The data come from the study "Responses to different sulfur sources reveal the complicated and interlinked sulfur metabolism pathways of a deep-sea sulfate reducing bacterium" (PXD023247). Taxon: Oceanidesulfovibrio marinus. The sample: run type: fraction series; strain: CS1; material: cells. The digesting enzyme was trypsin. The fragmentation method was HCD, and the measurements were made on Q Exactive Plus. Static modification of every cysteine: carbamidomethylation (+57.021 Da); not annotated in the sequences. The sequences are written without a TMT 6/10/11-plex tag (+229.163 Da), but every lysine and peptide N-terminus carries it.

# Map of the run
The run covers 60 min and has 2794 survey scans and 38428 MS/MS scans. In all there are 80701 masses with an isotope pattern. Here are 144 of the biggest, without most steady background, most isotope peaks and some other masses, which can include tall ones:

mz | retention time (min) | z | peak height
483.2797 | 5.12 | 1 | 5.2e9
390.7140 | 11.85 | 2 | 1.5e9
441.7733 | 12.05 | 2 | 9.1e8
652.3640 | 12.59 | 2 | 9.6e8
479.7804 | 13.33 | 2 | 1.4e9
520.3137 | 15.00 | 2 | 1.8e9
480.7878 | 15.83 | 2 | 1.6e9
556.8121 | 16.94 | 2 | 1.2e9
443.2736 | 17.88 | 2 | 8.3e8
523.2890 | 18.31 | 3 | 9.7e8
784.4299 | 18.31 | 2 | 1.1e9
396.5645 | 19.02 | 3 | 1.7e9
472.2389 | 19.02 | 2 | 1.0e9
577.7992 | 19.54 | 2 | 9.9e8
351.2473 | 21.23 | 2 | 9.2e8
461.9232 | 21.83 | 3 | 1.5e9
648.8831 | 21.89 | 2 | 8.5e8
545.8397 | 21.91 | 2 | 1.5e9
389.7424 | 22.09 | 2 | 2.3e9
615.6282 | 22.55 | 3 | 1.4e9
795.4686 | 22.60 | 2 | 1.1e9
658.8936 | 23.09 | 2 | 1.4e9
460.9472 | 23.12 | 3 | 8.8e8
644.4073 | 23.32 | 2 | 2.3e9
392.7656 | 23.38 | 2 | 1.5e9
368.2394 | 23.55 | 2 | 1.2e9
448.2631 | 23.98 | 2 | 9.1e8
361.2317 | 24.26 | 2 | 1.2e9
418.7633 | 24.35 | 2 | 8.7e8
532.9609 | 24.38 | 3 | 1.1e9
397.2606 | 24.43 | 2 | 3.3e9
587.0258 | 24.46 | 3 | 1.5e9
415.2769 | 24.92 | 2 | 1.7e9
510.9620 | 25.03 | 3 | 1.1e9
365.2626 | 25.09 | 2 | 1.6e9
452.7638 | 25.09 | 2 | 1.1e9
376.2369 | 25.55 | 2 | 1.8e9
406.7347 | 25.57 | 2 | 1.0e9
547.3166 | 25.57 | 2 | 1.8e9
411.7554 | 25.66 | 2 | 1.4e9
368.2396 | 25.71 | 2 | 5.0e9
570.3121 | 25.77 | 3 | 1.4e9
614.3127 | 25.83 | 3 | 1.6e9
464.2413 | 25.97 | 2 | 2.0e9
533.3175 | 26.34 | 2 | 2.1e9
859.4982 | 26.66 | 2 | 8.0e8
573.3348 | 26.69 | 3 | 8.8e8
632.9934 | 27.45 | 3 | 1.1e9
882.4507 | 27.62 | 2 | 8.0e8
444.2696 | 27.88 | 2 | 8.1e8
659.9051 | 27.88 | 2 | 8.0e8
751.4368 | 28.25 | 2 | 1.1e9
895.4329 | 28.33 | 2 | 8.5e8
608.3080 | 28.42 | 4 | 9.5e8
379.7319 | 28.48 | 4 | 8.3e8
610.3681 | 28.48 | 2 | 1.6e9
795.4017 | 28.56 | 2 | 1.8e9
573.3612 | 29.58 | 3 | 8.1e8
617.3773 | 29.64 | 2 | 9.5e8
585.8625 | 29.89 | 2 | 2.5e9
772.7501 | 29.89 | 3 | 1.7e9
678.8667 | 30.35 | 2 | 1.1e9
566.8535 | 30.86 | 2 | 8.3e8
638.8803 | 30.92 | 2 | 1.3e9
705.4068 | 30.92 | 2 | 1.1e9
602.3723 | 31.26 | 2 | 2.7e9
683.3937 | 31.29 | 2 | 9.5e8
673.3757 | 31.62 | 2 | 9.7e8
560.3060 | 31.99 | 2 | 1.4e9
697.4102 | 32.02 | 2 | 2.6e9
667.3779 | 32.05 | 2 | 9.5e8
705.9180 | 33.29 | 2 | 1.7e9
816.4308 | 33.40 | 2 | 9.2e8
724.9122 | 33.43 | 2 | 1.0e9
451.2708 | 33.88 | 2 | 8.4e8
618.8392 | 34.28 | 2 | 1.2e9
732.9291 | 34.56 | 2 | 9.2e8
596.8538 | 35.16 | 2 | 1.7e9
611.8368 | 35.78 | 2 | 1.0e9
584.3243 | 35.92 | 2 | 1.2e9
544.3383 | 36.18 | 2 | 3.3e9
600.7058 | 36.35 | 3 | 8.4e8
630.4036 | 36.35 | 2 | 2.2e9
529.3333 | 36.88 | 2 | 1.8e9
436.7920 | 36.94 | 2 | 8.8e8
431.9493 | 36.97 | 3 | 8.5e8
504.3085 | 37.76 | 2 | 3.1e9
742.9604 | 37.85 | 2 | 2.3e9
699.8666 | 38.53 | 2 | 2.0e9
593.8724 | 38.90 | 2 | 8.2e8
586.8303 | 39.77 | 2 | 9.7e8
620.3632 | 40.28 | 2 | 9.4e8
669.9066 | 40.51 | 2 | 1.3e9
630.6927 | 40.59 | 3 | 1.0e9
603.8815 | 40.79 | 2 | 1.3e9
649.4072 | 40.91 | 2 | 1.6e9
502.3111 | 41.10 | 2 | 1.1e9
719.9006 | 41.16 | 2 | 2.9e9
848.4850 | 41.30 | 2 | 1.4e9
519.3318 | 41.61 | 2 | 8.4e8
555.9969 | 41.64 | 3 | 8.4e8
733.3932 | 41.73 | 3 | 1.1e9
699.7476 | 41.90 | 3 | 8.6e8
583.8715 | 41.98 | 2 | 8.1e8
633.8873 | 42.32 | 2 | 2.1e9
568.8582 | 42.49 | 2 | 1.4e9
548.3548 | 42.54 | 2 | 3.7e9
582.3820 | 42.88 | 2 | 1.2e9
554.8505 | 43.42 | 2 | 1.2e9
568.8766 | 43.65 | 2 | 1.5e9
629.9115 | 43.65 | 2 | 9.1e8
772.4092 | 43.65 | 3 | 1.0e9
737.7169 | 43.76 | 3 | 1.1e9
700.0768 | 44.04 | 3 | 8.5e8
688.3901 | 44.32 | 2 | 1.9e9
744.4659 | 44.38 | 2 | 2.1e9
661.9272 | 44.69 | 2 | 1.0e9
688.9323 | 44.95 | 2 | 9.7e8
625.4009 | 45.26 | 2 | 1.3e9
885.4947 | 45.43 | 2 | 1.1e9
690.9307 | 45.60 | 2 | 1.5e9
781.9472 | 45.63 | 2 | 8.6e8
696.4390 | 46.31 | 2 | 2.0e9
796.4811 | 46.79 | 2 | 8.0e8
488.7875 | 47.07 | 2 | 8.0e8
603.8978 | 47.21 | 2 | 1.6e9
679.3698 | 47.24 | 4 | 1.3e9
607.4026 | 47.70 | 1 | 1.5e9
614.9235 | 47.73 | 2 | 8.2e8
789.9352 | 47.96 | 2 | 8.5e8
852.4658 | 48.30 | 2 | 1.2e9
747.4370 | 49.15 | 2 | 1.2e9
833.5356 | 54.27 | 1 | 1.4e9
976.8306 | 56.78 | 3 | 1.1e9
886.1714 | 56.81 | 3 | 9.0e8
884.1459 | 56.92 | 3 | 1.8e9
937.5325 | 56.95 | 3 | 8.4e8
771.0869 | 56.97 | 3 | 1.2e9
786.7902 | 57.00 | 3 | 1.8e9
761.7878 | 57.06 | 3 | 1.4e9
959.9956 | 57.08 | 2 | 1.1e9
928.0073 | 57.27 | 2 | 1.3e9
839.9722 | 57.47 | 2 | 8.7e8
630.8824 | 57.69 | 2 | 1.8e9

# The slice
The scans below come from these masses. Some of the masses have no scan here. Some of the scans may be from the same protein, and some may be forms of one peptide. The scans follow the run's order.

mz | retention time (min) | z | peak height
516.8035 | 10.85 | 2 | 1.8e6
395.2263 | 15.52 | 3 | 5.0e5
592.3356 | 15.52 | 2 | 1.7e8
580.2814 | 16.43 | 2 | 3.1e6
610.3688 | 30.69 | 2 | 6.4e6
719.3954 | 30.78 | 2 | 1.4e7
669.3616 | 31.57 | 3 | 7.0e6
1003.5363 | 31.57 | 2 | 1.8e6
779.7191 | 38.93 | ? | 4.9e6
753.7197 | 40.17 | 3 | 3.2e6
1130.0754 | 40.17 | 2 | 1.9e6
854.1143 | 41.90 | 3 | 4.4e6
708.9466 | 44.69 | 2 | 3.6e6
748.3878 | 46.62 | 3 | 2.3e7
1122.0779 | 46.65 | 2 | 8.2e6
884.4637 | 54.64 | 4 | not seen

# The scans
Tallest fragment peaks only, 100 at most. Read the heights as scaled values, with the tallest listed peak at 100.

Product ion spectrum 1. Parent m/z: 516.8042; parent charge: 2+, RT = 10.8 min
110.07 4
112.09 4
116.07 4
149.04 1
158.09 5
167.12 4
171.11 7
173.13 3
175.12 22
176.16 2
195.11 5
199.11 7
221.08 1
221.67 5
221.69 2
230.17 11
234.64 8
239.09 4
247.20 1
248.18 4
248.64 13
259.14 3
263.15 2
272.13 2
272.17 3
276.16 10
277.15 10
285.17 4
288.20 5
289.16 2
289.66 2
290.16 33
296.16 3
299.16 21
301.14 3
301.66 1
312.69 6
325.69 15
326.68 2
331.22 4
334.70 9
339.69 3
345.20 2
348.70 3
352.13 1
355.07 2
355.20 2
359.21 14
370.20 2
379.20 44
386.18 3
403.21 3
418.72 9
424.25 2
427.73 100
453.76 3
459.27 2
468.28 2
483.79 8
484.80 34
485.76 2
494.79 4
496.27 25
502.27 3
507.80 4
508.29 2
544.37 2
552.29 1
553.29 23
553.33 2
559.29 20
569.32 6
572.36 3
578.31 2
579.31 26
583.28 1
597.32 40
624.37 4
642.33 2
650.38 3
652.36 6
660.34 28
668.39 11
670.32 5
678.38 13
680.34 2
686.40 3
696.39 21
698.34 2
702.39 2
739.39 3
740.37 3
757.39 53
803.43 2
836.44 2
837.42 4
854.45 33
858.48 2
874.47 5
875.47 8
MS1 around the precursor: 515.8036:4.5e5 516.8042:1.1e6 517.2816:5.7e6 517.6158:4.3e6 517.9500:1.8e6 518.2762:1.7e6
Interpreted peaks: none made
Assignment: unidentified
Several fragments fit a peptide of similar m/z: EHTVPPTGVNNR, charge 3, m/z 517.28; its peaks: 175.12 is y1 | 289.16 is y2 | 403.21 is y3 | 496.27 is b2 | 502.27 is y4 | 559.29 is y5 | 597.32 is b3 | 660.34 is y6 | 696.39 is b4 | 757.39 is y7 | 854.45 is y8

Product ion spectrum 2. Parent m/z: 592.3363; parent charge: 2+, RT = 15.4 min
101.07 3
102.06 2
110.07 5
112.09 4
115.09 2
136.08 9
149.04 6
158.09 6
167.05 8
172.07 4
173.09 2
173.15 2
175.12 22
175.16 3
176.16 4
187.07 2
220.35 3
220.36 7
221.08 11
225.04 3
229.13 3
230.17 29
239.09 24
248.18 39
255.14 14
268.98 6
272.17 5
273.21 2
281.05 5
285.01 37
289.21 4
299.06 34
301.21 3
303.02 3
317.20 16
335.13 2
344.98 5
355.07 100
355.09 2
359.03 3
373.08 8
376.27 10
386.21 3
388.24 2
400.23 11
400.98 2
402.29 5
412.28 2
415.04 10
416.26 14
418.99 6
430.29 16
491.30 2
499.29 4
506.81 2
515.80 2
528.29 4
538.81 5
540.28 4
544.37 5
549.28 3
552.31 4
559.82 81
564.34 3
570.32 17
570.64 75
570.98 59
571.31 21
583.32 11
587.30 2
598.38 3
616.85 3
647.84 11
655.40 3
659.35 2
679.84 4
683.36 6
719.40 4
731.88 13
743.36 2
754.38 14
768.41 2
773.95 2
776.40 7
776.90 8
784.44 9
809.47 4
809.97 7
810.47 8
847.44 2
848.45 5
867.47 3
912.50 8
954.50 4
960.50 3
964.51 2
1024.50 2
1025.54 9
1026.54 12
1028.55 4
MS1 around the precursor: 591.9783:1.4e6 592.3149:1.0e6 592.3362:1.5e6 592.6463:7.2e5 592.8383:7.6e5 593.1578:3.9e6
Interpreted peaks: 175.12 is y1 | 272.17 is y2 | 400.23 is y3 | 754.38 is y7 | 867.47 is y8 | 317.20 is b1 | 430.29 is b2 | 598.38 is b4 | 655.40 is b5 | 784.44 is b6 | 912.50 is b7 | 158.09 is y1-NH3 | 255.14 is y2-NH3 | 412.28 is b2-H2O | 289.21 is a1 | 402.29 is a2 | 101.07 is Q immonium | 102.06 is E immonium | 112.09 is R-NH3 immonium | 230.17 is intact tag
Assignment: SLPAGEQPR (99%)
Source protein: Mucoidy inhibitor MuiA family protein (E8L03_19320, A0ABX6NLD2)

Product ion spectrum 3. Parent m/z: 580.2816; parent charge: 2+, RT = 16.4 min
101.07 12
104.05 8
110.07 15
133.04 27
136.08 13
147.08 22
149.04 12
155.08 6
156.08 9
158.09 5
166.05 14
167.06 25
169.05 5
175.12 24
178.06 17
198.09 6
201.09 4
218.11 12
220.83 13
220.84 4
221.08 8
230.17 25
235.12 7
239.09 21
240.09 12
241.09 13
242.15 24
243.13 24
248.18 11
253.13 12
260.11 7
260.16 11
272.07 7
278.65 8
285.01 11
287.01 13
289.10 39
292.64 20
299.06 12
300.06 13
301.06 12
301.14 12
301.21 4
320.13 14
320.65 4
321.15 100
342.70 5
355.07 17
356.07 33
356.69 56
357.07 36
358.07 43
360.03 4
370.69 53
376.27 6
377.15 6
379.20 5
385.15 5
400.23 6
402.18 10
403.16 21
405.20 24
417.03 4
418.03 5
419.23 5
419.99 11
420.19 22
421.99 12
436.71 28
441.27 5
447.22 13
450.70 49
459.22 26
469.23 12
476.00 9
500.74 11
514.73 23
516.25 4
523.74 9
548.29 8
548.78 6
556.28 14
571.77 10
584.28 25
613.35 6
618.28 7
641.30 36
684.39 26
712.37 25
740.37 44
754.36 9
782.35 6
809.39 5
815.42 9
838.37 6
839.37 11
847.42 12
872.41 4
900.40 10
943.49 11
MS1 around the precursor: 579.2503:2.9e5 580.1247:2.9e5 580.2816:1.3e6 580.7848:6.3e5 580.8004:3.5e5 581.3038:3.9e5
Interpreted peaks: 260.16 is y2 | 420.19 is y3 | 447.22 is b2 | 584.28 is b3 | 641.30 is b4 | 321.15 is b4 2+ | 740.37 is b5 | 370.69 is b5 2+ | 900.40 is b6 | 450.70 is b6 2+ | 514.73 is b7 2+ | 242.15 is y2-H2O | 243.13 is y2-NH3 | 402.18 is y3-H2O | 403.16 is y3-NH3 | 419.23 is a2 | 556.28 is a3 | 712.37 is a5 | 872.41 is a6 | 571.77 is prec-NH3 2+ | 101.07 is Q immonium | 110.07 is H immonium | 133.04 is C(cam) immonium | 230.17 is intact tag
Assignment: GCHGVCQL (98%)
Source protein: Dehydrogenase (E8L03_11100, A0ABX6NL14)

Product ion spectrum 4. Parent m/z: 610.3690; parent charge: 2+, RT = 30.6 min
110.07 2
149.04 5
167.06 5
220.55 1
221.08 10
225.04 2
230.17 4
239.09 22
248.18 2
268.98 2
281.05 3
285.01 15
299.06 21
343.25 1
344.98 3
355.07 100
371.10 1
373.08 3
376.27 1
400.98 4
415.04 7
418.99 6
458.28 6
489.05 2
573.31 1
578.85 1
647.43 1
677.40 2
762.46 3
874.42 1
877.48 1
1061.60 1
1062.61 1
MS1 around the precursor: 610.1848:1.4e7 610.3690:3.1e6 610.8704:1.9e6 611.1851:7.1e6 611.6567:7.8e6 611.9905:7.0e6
Interpreted peaks: 376.27 is y1 | 647.43 is y4 | 762.46 is y5 | 877.48 is y6 | 343.25 is b1 | 458.28 is b2 | 573.31 is b3 | 230.17 is intact tag
Assignment: LN(deam)DLTGK (65%)
Source protein: Mucoidy inhibitor MuiA family protein (E8L03_19320, A0ABX6NLD2), if the peptide is right

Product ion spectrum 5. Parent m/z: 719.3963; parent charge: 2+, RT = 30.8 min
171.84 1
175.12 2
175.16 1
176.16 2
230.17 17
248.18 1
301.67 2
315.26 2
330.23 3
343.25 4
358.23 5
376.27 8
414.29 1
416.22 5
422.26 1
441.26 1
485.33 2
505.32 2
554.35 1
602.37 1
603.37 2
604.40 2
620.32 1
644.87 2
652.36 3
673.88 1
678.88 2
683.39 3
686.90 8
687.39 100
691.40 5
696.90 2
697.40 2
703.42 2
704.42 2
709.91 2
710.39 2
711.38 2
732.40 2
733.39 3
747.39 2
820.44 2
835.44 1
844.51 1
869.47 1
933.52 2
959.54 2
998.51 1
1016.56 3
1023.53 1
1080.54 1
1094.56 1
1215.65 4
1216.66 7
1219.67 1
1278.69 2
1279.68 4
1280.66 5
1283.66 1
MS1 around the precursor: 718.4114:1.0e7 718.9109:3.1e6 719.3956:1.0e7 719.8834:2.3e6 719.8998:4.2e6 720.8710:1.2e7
Interpreted peaks: 376.27 is y1 | 505.32 is y2 | 691.40 is y3 | 820.44 is y4 | 933.52 is y5 | 358.23 is b1 | 747.39 is b4 | 1016.56 is y6-CH4SO | 441.26 is b2-CH4SO | 554.35 is b3-CH4SO | 683.39 is b4-CH4SO | 869.47 is b5-CH4SO | 998.51 is b6-CH4SO | 330.23 is a1 | 687.39 is prec-CH4SO 2+ | 710.39 is prec-H2O 2+ | 230.17 is intact tag
Assignment: QM(ox)LEWEK (90%)
Source protein: Mucoidy inhibitor MuiA family protein (E8L03_19320, A0ABX6NLD2)

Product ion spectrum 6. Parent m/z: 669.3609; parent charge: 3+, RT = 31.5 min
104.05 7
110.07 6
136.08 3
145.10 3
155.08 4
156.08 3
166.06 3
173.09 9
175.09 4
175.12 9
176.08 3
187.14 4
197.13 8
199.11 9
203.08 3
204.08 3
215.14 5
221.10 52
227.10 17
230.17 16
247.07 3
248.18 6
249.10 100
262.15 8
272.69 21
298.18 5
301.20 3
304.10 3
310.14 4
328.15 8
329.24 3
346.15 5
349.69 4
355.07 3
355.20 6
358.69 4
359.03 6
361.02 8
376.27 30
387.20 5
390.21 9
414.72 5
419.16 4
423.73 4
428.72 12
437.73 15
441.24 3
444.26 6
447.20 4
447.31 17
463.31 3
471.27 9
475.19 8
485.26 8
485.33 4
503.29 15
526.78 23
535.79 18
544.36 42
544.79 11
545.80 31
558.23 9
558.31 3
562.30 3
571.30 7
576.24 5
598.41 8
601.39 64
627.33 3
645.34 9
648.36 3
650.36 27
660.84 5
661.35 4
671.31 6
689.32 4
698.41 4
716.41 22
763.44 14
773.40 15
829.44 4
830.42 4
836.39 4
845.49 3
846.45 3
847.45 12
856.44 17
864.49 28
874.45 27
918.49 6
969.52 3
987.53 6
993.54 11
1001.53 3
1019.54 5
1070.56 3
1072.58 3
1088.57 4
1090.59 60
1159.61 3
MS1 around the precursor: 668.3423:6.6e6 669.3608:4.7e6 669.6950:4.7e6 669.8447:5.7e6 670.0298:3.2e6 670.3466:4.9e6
Interpreted peaks: 376.27 is y1 | 447.31 is y2 | 544.36 is y3 | 272.69 is y3 2+ | 601.39 is y4 | 301.20 is y4 2+ | 716.41 is y5 | 847.45 is y6 | 918.49 is y7 | 1019.54 is y8 | 329.24 is b1 | 444.26 is b2 | 558.31 is b3 | 645.34 is b4 | 773.40 is b6 | 874.45 is b7 | 987.53 is b8 | 1088.57 is b9 | 1159.61 is b10 | 829.44 is y6-H2O | 830.42 is y6-NH3 | 1001.53 is y8-H2O | 627.33 is b4-H2O | 856.44 is b7-H2O | 969.52 is b8-H2O | 1070.56 is b9-H2O | 846.45 is a7 | 304.10 is internal MDG | 419.16 is internal TAMD | 104.05 is M immonium | 230.17 is intact tag
Assignment: VDNSAGTITAMDGPAK (99%)
Source protein: Flagellar hook-associated protein 2 (E8L03_09570, A0ABX6NHI2)

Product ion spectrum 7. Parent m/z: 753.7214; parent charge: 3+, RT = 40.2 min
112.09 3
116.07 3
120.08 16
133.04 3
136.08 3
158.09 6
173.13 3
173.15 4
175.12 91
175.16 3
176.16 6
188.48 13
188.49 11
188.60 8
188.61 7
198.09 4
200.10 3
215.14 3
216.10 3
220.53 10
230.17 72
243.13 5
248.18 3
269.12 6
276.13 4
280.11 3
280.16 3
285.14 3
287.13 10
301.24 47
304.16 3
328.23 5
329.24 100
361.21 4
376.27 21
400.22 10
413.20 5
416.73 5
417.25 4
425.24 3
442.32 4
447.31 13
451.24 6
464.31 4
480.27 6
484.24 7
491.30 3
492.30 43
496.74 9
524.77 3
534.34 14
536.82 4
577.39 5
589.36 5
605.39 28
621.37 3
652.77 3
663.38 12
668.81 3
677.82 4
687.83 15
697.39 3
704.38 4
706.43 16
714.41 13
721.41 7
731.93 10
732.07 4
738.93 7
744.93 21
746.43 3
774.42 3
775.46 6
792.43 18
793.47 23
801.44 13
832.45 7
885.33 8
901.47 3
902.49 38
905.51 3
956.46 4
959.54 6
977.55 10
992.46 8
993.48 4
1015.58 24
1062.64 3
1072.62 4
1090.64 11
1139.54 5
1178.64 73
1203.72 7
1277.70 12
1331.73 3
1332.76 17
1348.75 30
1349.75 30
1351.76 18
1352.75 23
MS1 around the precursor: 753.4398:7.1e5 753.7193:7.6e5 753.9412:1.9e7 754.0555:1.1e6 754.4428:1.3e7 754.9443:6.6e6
Interpreted peaks: 376.27 is y1 | 447.31 is y2 | 534.34 is y3 | 663.38 is y4 | 792.43 is y5 | 905.51 is y6 | 329.24 is b1 | 442.32 is b2 | 589.36 is b3 | 704.38 is b4 | 832.45 is b5 | 1139.54 is b7 | 774.42 is y5-H2O | 301.24 is a1 | 120.08 is F immonium | 133.04 is C(cam) immonium | 230.17 is intact tag
Assignment: VLM(ox)DQCFQSIEESAK (99%)
Source protein: GAK system XXXCH domain-containing protein (DQK91_04140, A0A6P1ZJW0)
Likely interfering peptide: VYITSPSIIER, charge 2, m/z 753.94; its peaks: 175.12 is y1 | 304.16 is y2 | 417.25 is y3 | 492.30 is b2 | 605.39 is b3 | 706.43 is b4 | 714.41 is y6 | 793.47 is b5 | 801.44 is y7 | 902.49 is y8 | 977.55 is b7 | 1015.58 is y9 | 1090.64 is b8 | 1178.64 is y10 | 1203.72 is b9 | 1332.76 is b10

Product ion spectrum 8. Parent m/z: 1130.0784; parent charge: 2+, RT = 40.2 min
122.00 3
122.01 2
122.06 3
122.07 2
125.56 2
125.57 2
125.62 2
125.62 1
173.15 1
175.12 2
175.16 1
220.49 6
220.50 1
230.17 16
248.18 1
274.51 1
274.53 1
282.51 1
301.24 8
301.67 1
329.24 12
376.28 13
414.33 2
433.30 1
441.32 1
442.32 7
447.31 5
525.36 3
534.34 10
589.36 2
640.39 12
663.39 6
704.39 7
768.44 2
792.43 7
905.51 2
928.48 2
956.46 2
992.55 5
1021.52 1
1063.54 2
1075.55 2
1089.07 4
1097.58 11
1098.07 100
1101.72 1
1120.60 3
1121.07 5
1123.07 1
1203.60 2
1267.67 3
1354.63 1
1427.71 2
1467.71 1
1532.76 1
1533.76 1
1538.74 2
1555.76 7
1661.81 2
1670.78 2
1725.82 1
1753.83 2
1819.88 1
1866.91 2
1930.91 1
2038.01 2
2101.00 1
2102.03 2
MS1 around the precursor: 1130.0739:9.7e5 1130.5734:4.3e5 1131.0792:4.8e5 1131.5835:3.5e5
The same neutral mass as scan 7, in a different charge state and at about the same time. Shared peaks include scan 7's b3, b4, y1, y2, y3, y4, y5 and y6.
Interpreted peaks: 376.28 is y1 | 447.31 is y2 | 534.34 is y3 | 663.39 is y4 | 792.43 is y5 | 905.51 is y6 | 992.55 is y7 | 1120.60 is y8 | 1267.67 is y9 | 1427.71 is y10 | 1555.76 is y11 | 1670.78 is y12 | 1930.91 is y14 | 329.24 is b1 | 442.32 is b2 | 589.36 is b3 | 704.39 is b4 | 1354.63 is b9 | 1467.71 is b10 | 1725.82 is b12 | 1538.74 is y11-NH3 | 1753.83 is y13-CH4SO | 1866.91 is y14-CH4SO | 525.36 is b3-CH4SO | 640.39 is b4-CH4SO | 768.44 is b5-CH4SO | 928.48 is b6-CH4SO | 1203.60 is b8-CH4SO | 1532.76 is b11-CH4SO | 1661.81 is b12-CH4SO | 1819.88 is b14-CH4SO | 301.24 is a1 | 414.33 is a2 | 1098.07 is prec-CH4SO 2+ | 1121.07 is prec-H2O 2+ | 230.17 is intact tag | 1533.76 is b11-CH4SO 13C
Assignment: VLM(ox)DQCFQSIEESAK (99%)
Source protein: GAK system XXXCH domain-containing protein (DQK91_04140, A0A6P1ZJW0)

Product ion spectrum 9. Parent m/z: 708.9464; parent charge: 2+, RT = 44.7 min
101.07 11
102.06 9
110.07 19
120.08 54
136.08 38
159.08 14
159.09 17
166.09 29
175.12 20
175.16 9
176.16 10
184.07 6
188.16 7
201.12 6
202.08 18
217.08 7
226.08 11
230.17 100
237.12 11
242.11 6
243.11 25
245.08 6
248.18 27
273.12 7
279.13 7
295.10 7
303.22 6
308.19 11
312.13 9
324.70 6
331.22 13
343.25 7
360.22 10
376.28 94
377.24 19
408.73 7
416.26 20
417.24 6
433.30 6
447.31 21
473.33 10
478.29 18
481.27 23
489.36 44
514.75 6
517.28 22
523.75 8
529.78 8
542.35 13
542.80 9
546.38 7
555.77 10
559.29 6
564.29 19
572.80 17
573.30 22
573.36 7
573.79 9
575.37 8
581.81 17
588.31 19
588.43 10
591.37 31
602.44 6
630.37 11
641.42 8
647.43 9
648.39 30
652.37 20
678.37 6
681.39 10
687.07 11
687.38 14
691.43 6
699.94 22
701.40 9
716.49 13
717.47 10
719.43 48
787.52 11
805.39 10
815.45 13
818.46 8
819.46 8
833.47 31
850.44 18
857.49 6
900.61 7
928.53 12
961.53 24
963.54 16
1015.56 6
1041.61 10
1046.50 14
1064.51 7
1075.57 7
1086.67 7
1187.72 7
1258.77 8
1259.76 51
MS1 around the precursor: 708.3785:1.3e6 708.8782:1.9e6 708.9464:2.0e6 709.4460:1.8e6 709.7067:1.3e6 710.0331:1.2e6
Interpreted peaks: 376.28 is y1 | 489.36 is y2 | 602.44 is y3 | 716.49 is y4 | 787.52 is y5 | 900.61 is y6 | 1086.67 is y8 | 331.22 is b1 | 517.28 is b3 | 630.37 is b4 | 701.40 is b5 | 815.45 is b6 | 928.53 is b7 | 1041.61 is b8 | 303.22 is a1 | 699.94 is prec-H2O 2+ | 102.06 is E immonium | 230.17 is intact tag
Assignment: TGELANLLK (99%)
Source protein: Flagellar hook-associated protein 2 (E8L03_09570, A0ABX6NHI2)

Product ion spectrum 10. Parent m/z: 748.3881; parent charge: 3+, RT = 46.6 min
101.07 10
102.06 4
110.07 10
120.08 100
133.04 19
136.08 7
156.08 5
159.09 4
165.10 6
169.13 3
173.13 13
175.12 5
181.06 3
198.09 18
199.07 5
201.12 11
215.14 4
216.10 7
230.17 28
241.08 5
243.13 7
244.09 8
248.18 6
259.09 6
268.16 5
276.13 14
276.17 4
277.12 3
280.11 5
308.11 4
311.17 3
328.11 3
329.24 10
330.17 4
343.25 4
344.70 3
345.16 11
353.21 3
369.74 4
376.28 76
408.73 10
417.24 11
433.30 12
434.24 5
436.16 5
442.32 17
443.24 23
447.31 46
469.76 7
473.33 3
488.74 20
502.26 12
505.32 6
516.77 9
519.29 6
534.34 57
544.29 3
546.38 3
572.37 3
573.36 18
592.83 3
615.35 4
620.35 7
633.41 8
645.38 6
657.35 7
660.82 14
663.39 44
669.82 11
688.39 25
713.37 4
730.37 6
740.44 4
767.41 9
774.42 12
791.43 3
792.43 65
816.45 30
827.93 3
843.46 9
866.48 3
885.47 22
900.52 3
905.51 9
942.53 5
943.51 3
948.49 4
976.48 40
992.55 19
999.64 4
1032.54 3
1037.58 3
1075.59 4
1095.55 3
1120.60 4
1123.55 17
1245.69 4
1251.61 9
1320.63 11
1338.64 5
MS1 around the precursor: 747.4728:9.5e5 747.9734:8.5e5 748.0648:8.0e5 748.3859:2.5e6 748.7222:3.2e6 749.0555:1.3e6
Relative to scan 8, this peptide measures about 16.00 Da lighter. Shared peaks include scan 8's y1, y2, y3, y4, y5, y6, y7 and y8. Moved by the same mass: scan 8's b3 to 573.36, b4 to 688.39, b9 to 1338.64.
Interpreted peaks: 376.28 is y1 | 447.31 is y2 | 534.34 is y3 | 663.39 is y4 | 792.43 is y5 | 905.51 is y6 | 992.55 is y7 | 1120.60 is y8 | 329.24 is b1 | 442.32 is b2 | 573.36 is b3 | 688.39 is b4 | 816.45 is b5 | 976.48 is b6 | 1123.55 is b7 | 1251.61 is b8 | 1338.64 is b9 | 645.38 is y4-H2O | 774.42 is y5-H2O | 1320.63 is b9-H2O | 948.49 is a6 | 1095.55 is a7 | 173.13 is internal SI-CO | 198.09 is internal QS-H2O | 201.12 is internal SI | 215.14 is internal IE-CO | 216.10 is internal QS | 241.08 is internal EE-H2O | 243.13 is internal IE | 244.09 is internal DQ | 259.09 is internal EE | 276.13 is internal FQ | 280.11 is internal CF-CO | 308.11 is internal CF | 330.17 is internal SIE | 436.16 is internal QCF | 101.07 is Q immonium | 102.06 is E immonium | 120.08 is F immonium | 133.04 is C(cam) immonium | 230.17 is intact tag
Assignment: VLMDQCFQSIEESAK (99%)
Source protein: GAK system XXXCH domain-containing protein (DQK91_04140, A0A6P1ZJW0)

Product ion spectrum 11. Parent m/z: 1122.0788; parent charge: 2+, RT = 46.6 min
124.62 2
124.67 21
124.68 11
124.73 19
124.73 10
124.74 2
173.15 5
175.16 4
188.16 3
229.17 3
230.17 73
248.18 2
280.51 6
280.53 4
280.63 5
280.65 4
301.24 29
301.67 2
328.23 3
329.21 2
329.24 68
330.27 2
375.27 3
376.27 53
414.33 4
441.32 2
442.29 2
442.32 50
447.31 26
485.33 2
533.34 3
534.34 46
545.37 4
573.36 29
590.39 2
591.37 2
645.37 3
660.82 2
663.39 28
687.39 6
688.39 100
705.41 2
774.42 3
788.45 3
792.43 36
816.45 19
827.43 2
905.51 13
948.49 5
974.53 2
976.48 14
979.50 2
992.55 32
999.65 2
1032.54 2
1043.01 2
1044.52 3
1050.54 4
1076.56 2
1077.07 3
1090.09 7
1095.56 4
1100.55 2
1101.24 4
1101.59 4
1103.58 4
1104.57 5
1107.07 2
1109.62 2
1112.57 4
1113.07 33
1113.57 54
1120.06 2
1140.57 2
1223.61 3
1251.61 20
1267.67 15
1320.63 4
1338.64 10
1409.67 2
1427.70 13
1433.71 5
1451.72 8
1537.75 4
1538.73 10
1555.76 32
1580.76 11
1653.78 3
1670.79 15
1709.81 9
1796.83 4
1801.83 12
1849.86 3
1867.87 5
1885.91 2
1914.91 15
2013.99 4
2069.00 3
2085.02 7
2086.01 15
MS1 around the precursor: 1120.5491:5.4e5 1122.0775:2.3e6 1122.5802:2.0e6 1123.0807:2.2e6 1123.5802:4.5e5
Same neutral mass as scan 10, in a different charge state and at about the same time. The peaks in common include that scan's b9, y1, y2, y3, y4, y5, y6 and y7.
Interpreted peaks: 376.27 is y1 | 447.31 is y2 | 534.34 is y3 | 663.39 is y4 | 792.43 is y5 | 905.51 is y6 | 992.55 is y7 | 1267.67 is y9 | 1427.70 is y10 | 1555.76 is y11 | 1670.79 is y12 | 1801.83 is y13 | 1914.91 is y14 | 329.24 is b1 | 442.32 is b2 | 573.36 is b3 | 688.39 is b4 | 816.45 is b5 | 976.48 is b6 | 1251.61 is b8 | 1338.64 is b9 | 1451.72 is b10 | 1580.76 is b11 | 1709.81 is b12 | 1796.83 is b13 | 1867.87 is b14 | 645.37 is y4-H2O | 774.42 is y5-H2O | 974.53 is y7-H2O | 1103.58 is y8-NH3 | 1537.75 is y11-H2O | 1538.73 is y11-NH3 | 1320.63 is b9-H2O | 1433.71 is b10-H2O | 1849.86 is b14-H2O | 301.24 is a1 | 414.33 is a2 | 545.37 is a3 | 788.45 is a5 | 948.49 is a6 | 1223.61 is a8 | 1113.07 is prec-H2O 2+ | 1113.57 is prec-NH3 2+ | 230.17 is intact tag
Assignment: VLMDQCFQSIEESAK (99%)
Source protein: GAK system XXXCH domain-containing protein (DQK91_04140, A0A6P1ZJW0)

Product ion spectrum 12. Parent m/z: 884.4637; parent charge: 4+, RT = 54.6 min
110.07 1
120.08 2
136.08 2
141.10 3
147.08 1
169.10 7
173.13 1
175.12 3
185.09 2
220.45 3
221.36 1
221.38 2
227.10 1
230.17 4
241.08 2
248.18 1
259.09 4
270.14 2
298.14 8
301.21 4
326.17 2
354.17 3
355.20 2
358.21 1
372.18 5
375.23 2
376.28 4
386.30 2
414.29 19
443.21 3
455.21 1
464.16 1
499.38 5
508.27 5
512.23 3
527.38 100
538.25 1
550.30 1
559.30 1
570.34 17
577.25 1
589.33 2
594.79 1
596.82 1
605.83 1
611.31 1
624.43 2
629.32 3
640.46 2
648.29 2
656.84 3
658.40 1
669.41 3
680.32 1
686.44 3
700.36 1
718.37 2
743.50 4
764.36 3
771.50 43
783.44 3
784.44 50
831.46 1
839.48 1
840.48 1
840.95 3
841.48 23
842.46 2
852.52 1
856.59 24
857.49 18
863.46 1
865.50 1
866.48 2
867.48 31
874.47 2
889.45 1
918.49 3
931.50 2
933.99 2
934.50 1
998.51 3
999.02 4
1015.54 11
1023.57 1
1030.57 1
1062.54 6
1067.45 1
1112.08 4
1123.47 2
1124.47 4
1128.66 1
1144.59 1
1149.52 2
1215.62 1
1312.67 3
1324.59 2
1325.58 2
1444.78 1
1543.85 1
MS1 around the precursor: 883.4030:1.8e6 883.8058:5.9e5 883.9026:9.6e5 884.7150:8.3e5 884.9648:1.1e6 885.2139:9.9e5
Interpreted peaks: 175.12 is y1 | 375.23 is y3 | 589.33 is y5 | 718.37 is y6 | 831.46 is y7 | 918.49 is y8 | 1015.54 is y9 | 508.27 is y9 2+ | 1144.59 is y10 | 1215.62 is y11 | 1312.67 is y12 | 656.84 is y12 2+ | 658.40 is b4 | 874.47 is b6 | 931.50 is b7 | 1030.57 is b8 | 1444.78 is b12 | 1543.85 is b13 | 840.95 is b14 2+ | 933.99 is b15 2+ | 998.51 is b16 2+ | 1062.54 is b17 2+ | 1112.08 is b18 2+ | 358.21 is y3-NH3 | 700.36 is y6-H2O | 110.07 is H immonium | 230.17 is intact tag | 999.02 is b16 2+ 13C
Assignment: VESITDGVSLVDVHWEQVPAEPSLEVDSIR (90%)
Source protein: Mucoidy inhibitor MuiA family protein (E8L03_19320, A0ABX6NLD2)

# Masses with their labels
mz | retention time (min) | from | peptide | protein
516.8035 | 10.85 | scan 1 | unlabelled | -
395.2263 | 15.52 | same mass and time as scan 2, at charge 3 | SLPAGEQPR | Mucoidy inhibitor MuiA family protein (A0ABX6NLD2)
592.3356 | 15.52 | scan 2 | SLPAGEQPR | Mucoidy inhibitor MuiA family protein (A0ABX6NLD2)
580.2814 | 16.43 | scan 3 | GCHGVCQL | Dehydrogenase (A0ABX6NL14)
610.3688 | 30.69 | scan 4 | LN(deam)DLTGK (uncertain) | Mucoidy inhibitor MuiA family protein (A0ABX6NLD2), if the peptide is right
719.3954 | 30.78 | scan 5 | QM(ox)LEWEK | Mucoidy inhibitor MuiA family protein (A0ABX6NLD2)
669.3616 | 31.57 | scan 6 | VDNSAGTITAMDGPAK | Flagellar hook-associated protein 2 (A0ABX6NHI2)
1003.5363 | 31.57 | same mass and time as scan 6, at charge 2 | VDNSAGTITAMDGPAK | Flagellar hook-associated protein 2 (A0ABX6NHI2)
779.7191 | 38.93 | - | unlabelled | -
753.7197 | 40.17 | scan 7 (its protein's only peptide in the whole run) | VLM(ox)DQCFQSIEESAK | GAK system XXXCH domain-containing protein (A0A6P1ZJW0) (rests on one peptide)
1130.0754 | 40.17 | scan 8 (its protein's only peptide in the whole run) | VLM(ox)DQCFQSIEESAK | GAK system XXXCH domain-containing protein (A0A6P1ZJW0) (rests on one peptide)
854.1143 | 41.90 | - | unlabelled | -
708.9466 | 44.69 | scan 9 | TGELANLLK | Flagellar hook-associated protein 2 (A0ABX6NHI2)
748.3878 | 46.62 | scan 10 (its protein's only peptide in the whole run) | VLMDQCFQSIEESAK | GAK system XXXCH domain-containing protein (A0A6P1ZJW0) (rests on one peptide)
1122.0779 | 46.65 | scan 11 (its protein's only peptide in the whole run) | VLMDQCFQSIEESAK | GAK system XXXCH domain-containing protein (A0A6P1ZJW0) (rests on one peptide)
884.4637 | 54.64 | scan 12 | VESITDGVSLVDVHWEQVPAEPSLEVDSIR | Mucoidy inhibitor MuiA family protein (A0ABX6NLD2)

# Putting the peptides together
- Scans 2, 5 and 12: 3 peptides of Mucoidy inhibitor MuiA family protein (E8L03_19320, A0ABX6NLD2). These scans cover residues 69-98, 328-336 and 481-487 of its 517 residues. Scan 4 may belong here too.
- Scans 6 and 9: 2 peptides of Flagellar hook-associated protein 2 (E8L03_09570, A0ABX6NHI2). These scans cover residues 449-464 and 490-498 of its 571 residues.